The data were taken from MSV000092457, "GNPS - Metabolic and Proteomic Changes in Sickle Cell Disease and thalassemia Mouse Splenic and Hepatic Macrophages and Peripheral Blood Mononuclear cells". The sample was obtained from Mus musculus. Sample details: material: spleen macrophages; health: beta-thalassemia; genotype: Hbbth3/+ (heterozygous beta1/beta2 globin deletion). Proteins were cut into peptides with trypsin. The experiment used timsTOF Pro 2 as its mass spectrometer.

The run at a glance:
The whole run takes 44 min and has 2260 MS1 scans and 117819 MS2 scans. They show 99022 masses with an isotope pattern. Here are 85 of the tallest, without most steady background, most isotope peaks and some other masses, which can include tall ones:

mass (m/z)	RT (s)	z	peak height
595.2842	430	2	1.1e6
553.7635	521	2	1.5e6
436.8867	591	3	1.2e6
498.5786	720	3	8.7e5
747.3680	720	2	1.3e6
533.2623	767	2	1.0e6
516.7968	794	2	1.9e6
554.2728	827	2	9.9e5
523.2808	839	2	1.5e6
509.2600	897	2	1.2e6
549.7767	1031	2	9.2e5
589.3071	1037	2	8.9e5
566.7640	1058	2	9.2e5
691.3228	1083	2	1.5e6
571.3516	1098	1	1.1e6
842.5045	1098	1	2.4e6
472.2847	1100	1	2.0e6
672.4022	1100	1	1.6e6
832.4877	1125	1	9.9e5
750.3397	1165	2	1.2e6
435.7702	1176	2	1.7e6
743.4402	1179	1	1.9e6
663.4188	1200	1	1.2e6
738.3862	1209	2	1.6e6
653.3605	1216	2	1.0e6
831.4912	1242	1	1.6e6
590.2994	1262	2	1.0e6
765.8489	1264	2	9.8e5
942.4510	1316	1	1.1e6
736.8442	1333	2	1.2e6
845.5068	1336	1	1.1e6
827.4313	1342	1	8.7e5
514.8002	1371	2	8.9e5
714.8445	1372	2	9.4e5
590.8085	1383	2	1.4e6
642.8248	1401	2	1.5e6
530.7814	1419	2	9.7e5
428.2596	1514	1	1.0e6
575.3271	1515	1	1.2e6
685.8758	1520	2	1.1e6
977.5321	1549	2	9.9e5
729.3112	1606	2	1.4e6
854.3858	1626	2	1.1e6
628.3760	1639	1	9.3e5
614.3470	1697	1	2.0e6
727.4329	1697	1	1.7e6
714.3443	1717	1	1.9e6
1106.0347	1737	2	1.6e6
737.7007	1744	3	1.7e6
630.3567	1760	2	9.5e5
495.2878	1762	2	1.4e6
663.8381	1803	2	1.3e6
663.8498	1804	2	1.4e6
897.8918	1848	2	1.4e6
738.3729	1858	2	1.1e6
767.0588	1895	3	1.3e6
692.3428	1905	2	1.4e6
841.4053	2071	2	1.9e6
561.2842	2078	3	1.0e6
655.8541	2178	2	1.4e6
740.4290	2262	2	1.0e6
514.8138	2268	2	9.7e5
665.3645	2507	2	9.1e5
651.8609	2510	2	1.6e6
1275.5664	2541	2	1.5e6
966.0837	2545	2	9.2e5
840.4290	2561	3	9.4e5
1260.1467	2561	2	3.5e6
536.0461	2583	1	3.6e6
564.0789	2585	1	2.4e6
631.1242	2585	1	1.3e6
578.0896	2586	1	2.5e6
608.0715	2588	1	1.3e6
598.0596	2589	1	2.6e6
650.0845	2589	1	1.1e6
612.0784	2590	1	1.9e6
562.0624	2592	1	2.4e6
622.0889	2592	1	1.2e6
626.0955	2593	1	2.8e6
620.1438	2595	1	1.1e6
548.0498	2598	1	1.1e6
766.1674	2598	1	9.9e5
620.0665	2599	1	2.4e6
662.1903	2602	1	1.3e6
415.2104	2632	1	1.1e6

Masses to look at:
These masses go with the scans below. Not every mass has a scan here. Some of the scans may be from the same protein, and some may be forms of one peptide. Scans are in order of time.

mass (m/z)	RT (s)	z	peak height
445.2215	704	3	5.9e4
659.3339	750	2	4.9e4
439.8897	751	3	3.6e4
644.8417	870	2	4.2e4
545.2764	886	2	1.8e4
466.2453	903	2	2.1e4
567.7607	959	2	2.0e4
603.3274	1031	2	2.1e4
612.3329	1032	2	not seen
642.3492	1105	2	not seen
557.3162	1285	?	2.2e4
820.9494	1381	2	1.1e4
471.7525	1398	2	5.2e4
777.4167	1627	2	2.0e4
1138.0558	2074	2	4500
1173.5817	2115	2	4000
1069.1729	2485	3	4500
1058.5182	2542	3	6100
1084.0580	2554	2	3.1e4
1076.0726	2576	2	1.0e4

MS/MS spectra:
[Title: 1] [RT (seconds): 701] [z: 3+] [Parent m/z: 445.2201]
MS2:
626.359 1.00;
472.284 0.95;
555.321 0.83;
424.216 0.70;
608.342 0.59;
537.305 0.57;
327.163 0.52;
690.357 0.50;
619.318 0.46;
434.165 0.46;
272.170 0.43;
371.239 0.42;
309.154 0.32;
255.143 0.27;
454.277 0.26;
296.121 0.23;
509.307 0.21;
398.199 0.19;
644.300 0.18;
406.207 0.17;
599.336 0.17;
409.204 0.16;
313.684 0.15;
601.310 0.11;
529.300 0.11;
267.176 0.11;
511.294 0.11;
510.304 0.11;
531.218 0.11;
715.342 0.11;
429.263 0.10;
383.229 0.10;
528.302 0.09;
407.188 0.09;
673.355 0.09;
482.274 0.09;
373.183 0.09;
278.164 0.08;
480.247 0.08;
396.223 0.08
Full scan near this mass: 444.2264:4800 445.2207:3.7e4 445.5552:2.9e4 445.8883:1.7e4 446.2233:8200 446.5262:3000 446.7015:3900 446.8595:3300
Interpreted peaks: nothing assigned
Sequence: no confident match

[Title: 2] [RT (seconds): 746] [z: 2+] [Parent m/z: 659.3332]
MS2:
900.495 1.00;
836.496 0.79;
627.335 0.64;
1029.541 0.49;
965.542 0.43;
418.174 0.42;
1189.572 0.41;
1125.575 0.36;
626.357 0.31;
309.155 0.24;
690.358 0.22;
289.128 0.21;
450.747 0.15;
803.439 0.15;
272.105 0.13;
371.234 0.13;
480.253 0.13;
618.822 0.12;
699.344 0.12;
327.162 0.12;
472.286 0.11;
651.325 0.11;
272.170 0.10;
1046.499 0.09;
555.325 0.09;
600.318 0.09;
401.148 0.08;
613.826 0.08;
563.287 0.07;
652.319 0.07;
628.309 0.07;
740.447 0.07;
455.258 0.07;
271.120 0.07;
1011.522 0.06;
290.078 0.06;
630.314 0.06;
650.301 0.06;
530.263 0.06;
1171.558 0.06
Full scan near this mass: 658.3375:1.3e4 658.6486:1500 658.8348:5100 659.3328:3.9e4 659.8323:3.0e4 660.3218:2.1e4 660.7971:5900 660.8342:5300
Interpreted peaks:
- b2-H2O, 271.120
- b2-NH3, 272.105
- y2, 272.170
- b2, 289.128
- int C[Carbamidomethyl]E, 290.078
- y3, 371.234
- b3-NH3, 401.148
- b3, 418.174
- y8++, 450.747
- y4-NH3, 455.258
- y4, 472.286
- int PIAM[Oxidation]T, 530.263
- y5-CH4SO, 555.325
- a5, 600.318
- y6-CH4SO, 626.357
- precursor-CH4SO++, 627.335
- b5, 628.309
- y6, 690.358
- b6, 699.344
- y7, 803.439
- y8-CH4SO, 836.496
- y8, 900.495
- y9-CH4SO, 965.542
- y9-H2O, 1011.522
- y9, 1029.541
- b9, 1046.499
- y10-H2O, 1171.558
- y10, 1189.572
Sequence: KC[Carbamidomethyl]EPIAM[Oxidation]TVPR, secure
From: Coronin-1A (Coro1a, O89053)

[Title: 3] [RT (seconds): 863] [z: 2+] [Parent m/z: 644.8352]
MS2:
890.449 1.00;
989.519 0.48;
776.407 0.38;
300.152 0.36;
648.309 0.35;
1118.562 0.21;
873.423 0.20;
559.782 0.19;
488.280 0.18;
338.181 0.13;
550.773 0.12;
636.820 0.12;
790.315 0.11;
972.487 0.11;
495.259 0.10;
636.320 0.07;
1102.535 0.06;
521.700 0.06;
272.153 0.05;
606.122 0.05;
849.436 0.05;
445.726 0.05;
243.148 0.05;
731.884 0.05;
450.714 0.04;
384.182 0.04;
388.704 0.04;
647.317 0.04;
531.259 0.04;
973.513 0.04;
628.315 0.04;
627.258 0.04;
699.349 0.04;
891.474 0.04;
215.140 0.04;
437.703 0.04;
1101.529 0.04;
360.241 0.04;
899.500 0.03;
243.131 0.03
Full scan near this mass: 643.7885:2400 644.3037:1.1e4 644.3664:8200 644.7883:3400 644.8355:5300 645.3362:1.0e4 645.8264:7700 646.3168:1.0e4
Interpreted peaks:
- int LE, 243.131
- b3, 300.152
- y6++, 388.704
- y7++, 445.726
- y4, 488.280
- y8++, 495.259
- int KC[Carbamidomethyl]EI, 531.259
- y9-H2O++, 550.773
- y9++, 559.782
- precursor-NH3++, 636.320
- y5, 648.309
- y6, 776.407
- y7-NH3, 873.423
- y7, 890.449
- y8-NH3, 972.487
- y8, 989.519
- y9-NH3, 1101.529
- y9, 1118.562
Sequence: GLEVNKC[Carbamidomethyl]EIAR, secure
From: Coronin-1A (Coro1a, O89053)

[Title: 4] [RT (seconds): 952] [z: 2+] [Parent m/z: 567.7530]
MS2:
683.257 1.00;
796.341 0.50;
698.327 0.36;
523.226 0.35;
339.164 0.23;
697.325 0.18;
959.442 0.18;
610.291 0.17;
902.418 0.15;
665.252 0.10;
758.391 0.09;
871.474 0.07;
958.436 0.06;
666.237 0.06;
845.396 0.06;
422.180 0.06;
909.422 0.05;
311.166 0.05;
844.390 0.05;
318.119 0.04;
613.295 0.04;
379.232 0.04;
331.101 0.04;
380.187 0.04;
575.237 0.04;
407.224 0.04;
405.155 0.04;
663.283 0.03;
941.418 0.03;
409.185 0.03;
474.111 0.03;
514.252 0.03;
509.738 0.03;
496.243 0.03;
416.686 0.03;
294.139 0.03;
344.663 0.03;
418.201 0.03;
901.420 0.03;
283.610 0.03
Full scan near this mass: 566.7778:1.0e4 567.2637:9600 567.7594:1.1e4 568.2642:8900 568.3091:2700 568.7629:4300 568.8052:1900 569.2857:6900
Interpreted peaks:
- y2-NH3, 318.119
- b4, 339.164
- y3-NH3, 405.155
- y3, 422.180
- y4, 523.226
- y5-H2O, 665.252
- y5, 683.257
- y6, 796.341
- y7, 909.422
Sequence: D[Dehydrated]GALIC[Carbamidomethyl]TSC[Carbamidomethyl]R, probable
From: Coronin-1A (Coro1a, O89053)

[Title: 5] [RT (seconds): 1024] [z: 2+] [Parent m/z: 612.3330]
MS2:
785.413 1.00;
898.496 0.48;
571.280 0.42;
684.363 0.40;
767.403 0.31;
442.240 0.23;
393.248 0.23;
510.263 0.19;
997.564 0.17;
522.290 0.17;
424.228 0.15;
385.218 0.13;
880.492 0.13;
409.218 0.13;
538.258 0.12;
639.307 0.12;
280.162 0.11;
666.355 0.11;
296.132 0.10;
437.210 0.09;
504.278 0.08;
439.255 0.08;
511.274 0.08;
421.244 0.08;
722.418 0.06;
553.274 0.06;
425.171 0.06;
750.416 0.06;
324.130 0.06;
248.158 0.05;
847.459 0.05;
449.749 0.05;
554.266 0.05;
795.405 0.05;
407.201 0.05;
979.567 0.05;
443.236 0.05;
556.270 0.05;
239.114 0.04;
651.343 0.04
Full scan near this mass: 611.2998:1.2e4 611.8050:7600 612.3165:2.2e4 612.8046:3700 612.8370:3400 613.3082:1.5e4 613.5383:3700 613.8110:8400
Interpreted peaks:
- int HT, 239.114
- y2, 248.158
- int GHT, 296.132
- int EGH, 324.130
- y3, 385.218
- b4-H2O, 421.244
- y4-H2O, 424.228
- int LEGH, 437.210
- b4, 439.255
- y4, 442.240
- y8++, 449.749
- b5-H2O, 522.290
- y5-H2O, 553.274
- y5, 571.280
- y6-H2O, 666.355
- y6, 684.363
- y7-H2O, 767.403
- y7, 785.413
- y8-H2O, 880.492
- y8, 898.496
- y9, 997.564
Sequence: EPVITLEGHTK, secure
From: Coronin-1A (Coro1a, O89053)

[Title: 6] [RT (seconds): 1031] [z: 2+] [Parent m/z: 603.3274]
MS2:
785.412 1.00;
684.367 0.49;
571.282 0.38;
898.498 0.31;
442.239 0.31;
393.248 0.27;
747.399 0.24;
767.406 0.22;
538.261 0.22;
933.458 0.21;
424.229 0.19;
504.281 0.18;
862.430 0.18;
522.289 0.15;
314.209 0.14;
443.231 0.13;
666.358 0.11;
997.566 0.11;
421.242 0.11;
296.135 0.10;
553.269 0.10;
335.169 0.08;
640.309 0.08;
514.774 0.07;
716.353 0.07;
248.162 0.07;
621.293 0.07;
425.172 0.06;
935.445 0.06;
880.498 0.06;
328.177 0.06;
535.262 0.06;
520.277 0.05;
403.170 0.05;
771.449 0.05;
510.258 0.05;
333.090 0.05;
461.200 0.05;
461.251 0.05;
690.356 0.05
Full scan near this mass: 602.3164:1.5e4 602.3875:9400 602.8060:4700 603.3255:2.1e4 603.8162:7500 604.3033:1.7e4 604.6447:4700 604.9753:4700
Against scan 5, the neutral mass is about 18.01 Da lighter. Shared peaks include scan 5's y2, y4, y5, y6, y7, y8 and y9. Shifted by that mass: scan 5's b4 to 421.242.
Interpreted peaks:
- y2, 248.162
- int GHT, 296.135
- int VIT, 314.209
- a4, 393.248
- b4, 421.242
- y4-H2O, 424.229
- y4, 442.239
- b5-H2O, 504.281
- b5, 522.289
- y5-H2O, 553.269
- y5, 571.282
- y6-H2O, 666.358
- y6, 684.367
- y7-H2O, 767.406
- y7, 785.412
- y8, 898.498
- y9, 997.566
Sequence: [Glu->pyro-Glu]-EPVITLEGHTK, favoured
From: Coronin-1A (Coro1a, O89053), if the peptide is right

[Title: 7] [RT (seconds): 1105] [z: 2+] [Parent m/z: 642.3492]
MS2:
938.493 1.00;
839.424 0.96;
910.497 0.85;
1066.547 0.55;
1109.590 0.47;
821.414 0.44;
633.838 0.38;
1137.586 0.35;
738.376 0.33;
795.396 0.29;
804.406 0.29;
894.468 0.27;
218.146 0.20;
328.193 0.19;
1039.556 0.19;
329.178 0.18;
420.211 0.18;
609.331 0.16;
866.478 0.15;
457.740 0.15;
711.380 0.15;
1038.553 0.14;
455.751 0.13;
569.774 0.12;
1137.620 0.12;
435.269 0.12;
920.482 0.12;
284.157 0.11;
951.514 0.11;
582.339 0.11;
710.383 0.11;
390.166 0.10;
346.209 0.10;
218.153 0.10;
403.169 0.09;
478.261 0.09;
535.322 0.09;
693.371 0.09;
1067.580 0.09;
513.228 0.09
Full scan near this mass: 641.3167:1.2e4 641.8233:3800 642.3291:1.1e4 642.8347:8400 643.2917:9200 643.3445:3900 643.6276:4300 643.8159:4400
Interpreted peaks:
- y2, 218.153
- y3-NH3, 329.178
- y3, 346.209
- b7++, 420.211
- b5, 609.331
- precursor-NH3++, 633.838
- a6, 710.383
- b6, 738.376
- y7, 804.406
- b7-H2O, 821.414
- b7, 839.424
- a8, 910.497
- b8-H2O, 920.482
- b8, 938.493
- a9, 1038.553
- b9, 1066.547
- a10, 1109.590
- b10, 1137.586
Sequence: LD[Dehydrated]RLEETVQAK, favoured / LDRLE[Dehydrated]ETVQAK, outside chance
The doubt is over which residue is modified.
From: Coronin-1A (Coro1a, O89053)

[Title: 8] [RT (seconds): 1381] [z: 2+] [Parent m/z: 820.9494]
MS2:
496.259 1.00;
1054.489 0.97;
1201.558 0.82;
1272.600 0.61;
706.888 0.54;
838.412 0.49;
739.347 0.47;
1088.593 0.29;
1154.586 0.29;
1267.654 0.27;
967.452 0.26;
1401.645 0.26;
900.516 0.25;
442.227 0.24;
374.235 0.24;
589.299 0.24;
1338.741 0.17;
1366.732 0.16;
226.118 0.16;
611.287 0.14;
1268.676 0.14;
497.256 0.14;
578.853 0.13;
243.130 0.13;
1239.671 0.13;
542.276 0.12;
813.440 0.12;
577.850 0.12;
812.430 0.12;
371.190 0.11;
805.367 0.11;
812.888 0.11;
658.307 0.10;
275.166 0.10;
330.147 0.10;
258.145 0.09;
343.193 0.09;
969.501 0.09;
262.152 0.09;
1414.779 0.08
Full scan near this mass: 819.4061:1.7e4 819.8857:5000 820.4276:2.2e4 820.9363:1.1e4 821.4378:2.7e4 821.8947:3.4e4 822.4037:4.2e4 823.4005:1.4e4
Interpreted peaks:
- b2, 243.130
- y2-NH3, 258.145
- y2, 275.166
- y3, 374.235
- b9++, 542.276
- y10++, 577.850
- precursor-NH3++, 812.430
- b7-H2O, 838.412
- b8, 969.501
- b10, 1154.586
- b11, 1267.654
- b12, 1366.732
Sequence: LEEDVRNLNAIVQK, secure
From: Coronin-1A (Coro1a, O89053)
Probable second peptide in the scan: GALEAFSEVQDPHSR [z=2] - b4 371.190, b5 442.227, y4 496.259, y5 611.287, y6 739.347, b8 805.367, y8 967.452, y9 1054.489, y10 1201.558

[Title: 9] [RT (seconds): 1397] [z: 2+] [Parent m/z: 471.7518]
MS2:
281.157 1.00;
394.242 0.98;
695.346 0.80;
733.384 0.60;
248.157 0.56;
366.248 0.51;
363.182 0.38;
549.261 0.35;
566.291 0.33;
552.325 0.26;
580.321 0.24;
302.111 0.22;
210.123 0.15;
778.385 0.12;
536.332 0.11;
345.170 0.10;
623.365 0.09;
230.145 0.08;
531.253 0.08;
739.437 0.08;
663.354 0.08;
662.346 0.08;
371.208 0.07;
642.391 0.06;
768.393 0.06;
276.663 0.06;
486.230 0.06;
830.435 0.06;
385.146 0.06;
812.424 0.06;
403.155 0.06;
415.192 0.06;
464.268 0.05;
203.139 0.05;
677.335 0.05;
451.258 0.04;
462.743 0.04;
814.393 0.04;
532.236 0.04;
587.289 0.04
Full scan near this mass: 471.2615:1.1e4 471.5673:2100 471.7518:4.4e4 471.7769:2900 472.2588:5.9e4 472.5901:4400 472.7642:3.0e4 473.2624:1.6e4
Interpreted peaks: nothing assigned
Sequence: none found

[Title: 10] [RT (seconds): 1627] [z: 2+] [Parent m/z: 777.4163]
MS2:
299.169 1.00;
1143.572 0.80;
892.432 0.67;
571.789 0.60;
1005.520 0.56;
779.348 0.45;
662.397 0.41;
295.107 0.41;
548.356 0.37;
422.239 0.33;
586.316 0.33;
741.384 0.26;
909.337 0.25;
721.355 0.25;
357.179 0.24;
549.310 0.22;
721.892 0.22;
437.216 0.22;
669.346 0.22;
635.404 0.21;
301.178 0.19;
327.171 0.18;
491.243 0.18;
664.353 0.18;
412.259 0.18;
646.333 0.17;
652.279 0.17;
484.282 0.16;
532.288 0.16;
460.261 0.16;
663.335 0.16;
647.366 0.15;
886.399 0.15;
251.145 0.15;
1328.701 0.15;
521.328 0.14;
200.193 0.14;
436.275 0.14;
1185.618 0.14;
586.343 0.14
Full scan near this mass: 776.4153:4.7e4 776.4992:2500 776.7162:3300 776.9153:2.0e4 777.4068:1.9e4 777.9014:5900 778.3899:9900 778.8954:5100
Interpreted peaks:
- b3, 299.169
- b4, 412.259
- b9++, 532.288
- b5, 549.310
- y10++, 571.789
- b6, 662.397
- y7, 779.348
- y8, 892.432
- y9, 1005.520
Sequence: NLALHLLQC[Carbamidomethyl]SGATR, probable
From: B-cell scaffold protein with ankyrin repeats (Bank1, Q80VH0)

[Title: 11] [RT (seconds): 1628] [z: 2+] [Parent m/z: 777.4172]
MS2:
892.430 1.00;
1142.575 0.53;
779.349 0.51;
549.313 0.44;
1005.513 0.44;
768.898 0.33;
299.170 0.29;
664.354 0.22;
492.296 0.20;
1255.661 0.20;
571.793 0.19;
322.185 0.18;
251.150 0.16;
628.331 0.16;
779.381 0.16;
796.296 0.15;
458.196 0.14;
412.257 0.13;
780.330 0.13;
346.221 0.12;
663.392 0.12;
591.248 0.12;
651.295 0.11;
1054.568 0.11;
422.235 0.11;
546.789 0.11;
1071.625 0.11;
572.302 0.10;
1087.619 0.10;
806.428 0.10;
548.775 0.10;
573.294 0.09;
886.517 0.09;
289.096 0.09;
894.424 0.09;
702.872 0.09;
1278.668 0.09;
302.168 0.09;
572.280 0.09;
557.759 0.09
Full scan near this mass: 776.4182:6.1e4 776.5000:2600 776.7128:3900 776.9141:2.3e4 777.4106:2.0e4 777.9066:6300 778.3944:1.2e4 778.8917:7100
Same precursor as scan 10 and at about the same time. The peaks in common include that scan's b3, b4, b5, y7, y8, y9 and y10++.
Interpreted peaks:
- int LH, 251.150
- int QC[Carbamidomethyl], 289.096
- b3, 299.170
- b4, 412.257
- int HLLQ, 492.296
- b5, 549.313
- y10++, 571.793
- y11++, 628.331
- y6, 651.295
- precursor-NH3++, 768.898
- y7, 779.349
- b8-NH3, 886.517
- y8, 892.430
- y9, 1005.513
- y10, 1142.575
- y11, 1255.661
- b12, 1278.668
Sequence: NLALHLLQC[Carbamidomethyl]SGATR, secure
From: B-cell scaffold protein with ankyrin repeats (Bank1, Q80VH0)

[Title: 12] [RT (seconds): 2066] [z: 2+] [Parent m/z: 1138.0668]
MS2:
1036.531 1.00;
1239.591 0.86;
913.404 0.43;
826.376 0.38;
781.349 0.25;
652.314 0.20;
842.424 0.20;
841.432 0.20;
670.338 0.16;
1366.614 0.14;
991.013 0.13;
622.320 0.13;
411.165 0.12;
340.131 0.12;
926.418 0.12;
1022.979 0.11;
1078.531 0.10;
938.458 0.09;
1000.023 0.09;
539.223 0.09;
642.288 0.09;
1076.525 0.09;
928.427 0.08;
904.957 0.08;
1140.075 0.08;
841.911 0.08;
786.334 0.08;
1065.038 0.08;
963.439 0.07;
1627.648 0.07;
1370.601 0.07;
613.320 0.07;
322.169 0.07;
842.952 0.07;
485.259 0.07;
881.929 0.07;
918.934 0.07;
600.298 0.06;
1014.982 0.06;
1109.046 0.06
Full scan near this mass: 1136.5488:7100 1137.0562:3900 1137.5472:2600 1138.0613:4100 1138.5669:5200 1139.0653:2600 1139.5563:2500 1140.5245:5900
Interpreted peaks:
- y6, 613.320
- y7, 670.338
- y9, 842.424
- b8, 963.439
- y11, 1036.531
- b9, 1076.525
- b20++, 1078.531
- b10, 1239.591
Sequence: KSDLFQEDLYPPTAGPDPALT, probable
From: Coronin-1A (Coro1a, O89053)

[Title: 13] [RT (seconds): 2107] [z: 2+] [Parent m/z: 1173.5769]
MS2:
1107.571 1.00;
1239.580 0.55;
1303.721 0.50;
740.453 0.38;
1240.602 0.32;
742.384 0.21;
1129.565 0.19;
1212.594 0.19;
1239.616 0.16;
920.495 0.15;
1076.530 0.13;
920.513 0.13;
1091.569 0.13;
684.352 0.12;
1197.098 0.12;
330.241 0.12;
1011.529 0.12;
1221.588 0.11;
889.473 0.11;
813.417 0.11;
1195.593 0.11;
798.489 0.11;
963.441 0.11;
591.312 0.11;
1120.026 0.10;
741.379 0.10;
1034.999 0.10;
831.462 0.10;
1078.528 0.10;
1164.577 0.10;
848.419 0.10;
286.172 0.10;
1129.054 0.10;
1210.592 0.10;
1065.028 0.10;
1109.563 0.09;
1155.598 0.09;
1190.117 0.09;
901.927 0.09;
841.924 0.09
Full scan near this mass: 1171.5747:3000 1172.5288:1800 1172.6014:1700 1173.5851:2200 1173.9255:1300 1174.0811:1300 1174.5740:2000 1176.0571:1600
Against scan 12, the neutral mass is about 71.02 Da heavier. Recurring here: scan 12's b8, b9, b10 and b20++. Shifted by that mass: that scan's y6 to 684.352 (y7 here), y11 to 1107.571 (y12 here).
Interpreted peaks:
- y3-H2O, 286.172
- b5, 591.312
- y7, 684.352
- y8, 741.379
- b7, 848.419
- b8, 963.441
- b9, 1076.530
- b20++, 1078.528
- y12, 1107.571
- b21++, 1129.054
- b21++ 13C, 1129.565
- precursor-H2O++, 1164.577
- b10-H2O, 1221.588
- b10, 1239.580
Sequence: KSDLFQEDLYPPTAGPDPALTA, probable
From: Coronin-1A (Coro1a, O89053)

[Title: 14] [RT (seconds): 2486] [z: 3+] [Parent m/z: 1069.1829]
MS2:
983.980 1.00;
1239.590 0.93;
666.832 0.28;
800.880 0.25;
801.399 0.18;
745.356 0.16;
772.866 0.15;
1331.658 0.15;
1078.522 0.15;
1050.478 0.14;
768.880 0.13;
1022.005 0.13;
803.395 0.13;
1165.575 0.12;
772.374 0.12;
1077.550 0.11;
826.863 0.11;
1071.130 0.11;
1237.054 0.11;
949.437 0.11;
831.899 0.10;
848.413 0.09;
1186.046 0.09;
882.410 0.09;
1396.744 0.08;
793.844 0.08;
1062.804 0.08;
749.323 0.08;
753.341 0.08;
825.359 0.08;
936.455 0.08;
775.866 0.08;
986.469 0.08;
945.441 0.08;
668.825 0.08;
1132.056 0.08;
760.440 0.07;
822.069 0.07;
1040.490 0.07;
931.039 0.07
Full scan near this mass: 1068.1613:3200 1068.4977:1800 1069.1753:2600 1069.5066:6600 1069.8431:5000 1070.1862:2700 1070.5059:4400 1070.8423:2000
Interpreted peaks:
- b11++, 668.825
- y14++, 772.374
- y15++, 800.880
- b14++, 803.395
- b15++, 831.899
- b7, 848.413
- b8-H2O, 945.441
- y8, 949.437
- y19++, 983.980
- b18++, 986.469
- y9, 1050.478
- b20++, 1078.522
- b10, 1239.590
- y12, 1331.658
Sequence: KSDLFQEDLYPPTAGPDPALTAEEW[Dioxidation]LGGR, outside chance
From: Coronin-1A (Coro1a, O89053), if the peptide is right

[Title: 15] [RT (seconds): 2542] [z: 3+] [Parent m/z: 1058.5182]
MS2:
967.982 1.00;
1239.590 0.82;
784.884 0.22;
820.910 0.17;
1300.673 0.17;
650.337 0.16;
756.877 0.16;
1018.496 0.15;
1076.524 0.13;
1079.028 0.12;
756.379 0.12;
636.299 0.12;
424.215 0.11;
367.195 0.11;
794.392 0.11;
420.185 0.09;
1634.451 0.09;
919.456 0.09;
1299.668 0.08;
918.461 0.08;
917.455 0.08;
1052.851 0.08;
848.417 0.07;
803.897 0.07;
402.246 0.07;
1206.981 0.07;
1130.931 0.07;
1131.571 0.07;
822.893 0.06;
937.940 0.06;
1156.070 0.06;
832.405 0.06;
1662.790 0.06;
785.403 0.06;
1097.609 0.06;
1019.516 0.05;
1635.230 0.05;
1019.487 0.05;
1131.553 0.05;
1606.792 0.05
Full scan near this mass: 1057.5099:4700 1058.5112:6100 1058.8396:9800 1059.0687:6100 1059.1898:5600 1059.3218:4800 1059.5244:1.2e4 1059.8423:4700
Relative to scan 13, the neutral mass is about 827.39 Da heavier. The peaks in common include that scan's b7, b9 and b10.
Interpreted peaks:
- int PPTA, 367.195
- y4, 402.246
- int PPTAG, 424.215
- y12++, 650.337
- y14++, 756.379
- y14++ 13C, 756.877
- y15++, 784.884
- b14-H2O++, 794.392
- b15-H2O++, 822.893
- b7, 848.417
- y8, 917.455
- y8 13C, 918.461
- y18++, 919.456
- b17++, 937.940
- y19++, 967.982
- y9, 1018.496
- precursor-NH3+++, 1052.851
- b9, 1076.524
- y10, 1131.571
- b22-NH3++, 1156.070
- b10, 1239.590
- y12, 1299.668
- b15, 1662.790
Sequence: KSDLFQEDLYPPTAGPDPALTAEEWLGGR, probable
From: Coronin-1A (Coro1a, O89053)

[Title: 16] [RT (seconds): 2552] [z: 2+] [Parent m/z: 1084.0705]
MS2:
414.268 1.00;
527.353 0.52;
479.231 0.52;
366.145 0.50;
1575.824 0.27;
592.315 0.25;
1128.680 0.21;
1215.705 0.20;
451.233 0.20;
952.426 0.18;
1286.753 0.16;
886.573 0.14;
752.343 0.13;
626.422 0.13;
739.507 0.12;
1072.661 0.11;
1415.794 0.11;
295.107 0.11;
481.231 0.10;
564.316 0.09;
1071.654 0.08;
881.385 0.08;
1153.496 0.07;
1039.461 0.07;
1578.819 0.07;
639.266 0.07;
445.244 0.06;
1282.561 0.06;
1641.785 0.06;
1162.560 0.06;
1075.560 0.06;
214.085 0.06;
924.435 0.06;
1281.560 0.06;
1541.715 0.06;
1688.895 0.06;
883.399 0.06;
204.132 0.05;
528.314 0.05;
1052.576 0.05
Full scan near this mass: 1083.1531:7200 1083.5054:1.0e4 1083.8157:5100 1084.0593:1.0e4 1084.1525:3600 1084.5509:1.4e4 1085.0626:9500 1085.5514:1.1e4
Interpreted peaks:
- y2, 204.132
- b2, 295.107
- b3, 366.145
- y4, 414.268
- int M[Oxidation]ALI, 445.244
- a4, 451.233
- b4, 479.231
- y5, 527.353
- b5-CH4SO, 528.314
- a5, 564.316
- b5, 592.315
- y6, 626.422
- y7, 739.507
- b6, 752.343
- b7, 881.385
- y8, 886.573
- a8, 924.435
- b8, 952.426
- b9, 1039.461
- y11, 1071.654
- precursor-NH3++, 1075.560
- y12, 1128.680
- b11, 1153.496
- y13, 1215.705
- b13, 1281.560
- b13 13C, 1282.561
- y14, 1286.753
- y15, 1415.794
- b15, 1541.715
- y16, 1575.824
- y17, 1688.895
Sequence: FM[Oxidation]ALIC[Carbamidomethyl]EASGGGAFLVLPLGK, secure
From: Coronin-1A (Coro1a, O89053)

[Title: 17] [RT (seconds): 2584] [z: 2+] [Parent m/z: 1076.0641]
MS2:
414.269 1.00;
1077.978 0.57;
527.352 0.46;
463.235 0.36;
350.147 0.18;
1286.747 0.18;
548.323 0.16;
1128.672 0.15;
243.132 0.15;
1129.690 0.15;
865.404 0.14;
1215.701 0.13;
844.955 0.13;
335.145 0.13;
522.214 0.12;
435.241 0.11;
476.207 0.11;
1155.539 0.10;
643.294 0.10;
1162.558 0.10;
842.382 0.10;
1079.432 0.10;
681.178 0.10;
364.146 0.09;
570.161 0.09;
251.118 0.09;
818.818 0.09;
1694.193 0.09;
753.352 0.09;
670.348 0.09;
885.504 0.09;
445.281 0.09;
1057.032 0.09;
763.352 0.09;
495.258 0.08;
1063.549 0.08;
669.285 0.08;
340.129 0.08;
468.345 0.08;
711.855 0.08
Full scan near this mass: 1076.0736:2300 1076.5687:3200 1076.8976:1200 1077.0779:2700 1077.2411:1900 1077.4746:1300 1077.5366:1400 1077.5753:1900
Compared with scan 16, the neutral mass is about 16.01 Da lighter. Shared peaks include scan 16's y4, y5, y12, y13 and y14.
Interpreted peaks:
- a2, 251.118
- b3, 350.147
- y4, 414.269
- a4, 435.241
- b4, 463.235
- y5, 527.352
- y17++, 844.955
- y12, 1128.672
- y13, 1215.701
- y14, 1286.747
Sequence: FMALIC[Carbamidomethyl]EASGGGAFLVLPLGK, probable
From: Coronin-1A (Coro1a, O89053)

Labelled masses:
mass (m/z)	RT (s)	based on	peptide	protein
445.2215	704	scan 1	not assigned	-
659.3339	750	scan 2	KC[Carbamidomethyl]EPIAM[Oxidation]TVPR	Coro1a
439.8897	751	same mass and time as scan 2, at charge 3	KC[Carbamidomethyl]EPIAM[Oxidation]TVPR	Coro1a
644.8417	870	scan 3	GLEVNKC[Carbamidomethyl]EIAR	Coro1a
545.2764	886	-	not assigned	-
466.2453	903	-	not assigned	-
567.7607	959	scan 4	D[Dehydrated]GALIC[Carbamidomethyl]TSC[Carbamidomethyl]R	Coro1a
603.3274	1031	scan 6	[Glu->pyro-Glu]-EPVITLEGHTK (uncertain)	Coro1a, if the peptide is right
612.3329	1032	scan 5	EPVITLEGHTK	Coro1a
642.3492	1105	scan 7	LD[Dehydrated]RLEETVQAK (site uncertain)	Coro1a
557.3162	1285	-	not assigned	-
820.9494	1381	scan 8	LEEDVRNLNAIVQK	Coro1a
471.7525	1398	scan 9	not assigned	-
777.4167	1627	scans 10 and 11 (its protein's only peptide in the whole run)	NLALHLLQC[Carbamidomethyl]SGATR	Bank1 (rests on one peptide)
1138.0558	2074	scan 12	KSDLFQEDLYPPTAGPDPALT	Coro1a
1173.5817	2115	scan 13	KSDLFQEDLYPPTAGPDPALTA	Coro1a
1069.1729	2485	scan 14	KSDLFQEDLYPPTAGPDPALTAEEW[Dioxidation]LGGR (only a guess)	Coro1a, if the peptide is right
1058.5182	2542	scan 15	KSDLFQEDLYPPTAGPDPALTAEEWLGGR	Coro1a
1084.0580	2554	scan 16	FM[Oxidation]ALIC[Carbamidomethyl]EASGGGAFLVLPLGK	Coro1a
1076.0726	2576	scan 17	FMALIC[Carbamidomethyl]EASGGGAFLVLPLGK	Coro1a

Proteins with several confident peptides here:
- Scans 2, 3, 4, 5, 7, 8, 12, 13, 15, 16 and 17: 10 peptides of Coronin-1A (Coro1a, O89053). These scans cover residues 46-66, 122-132, 187-196, 326-336, 344-383, 433-446 and 451-461 of its 461 residues. Scans 6 and 14 may belong here too.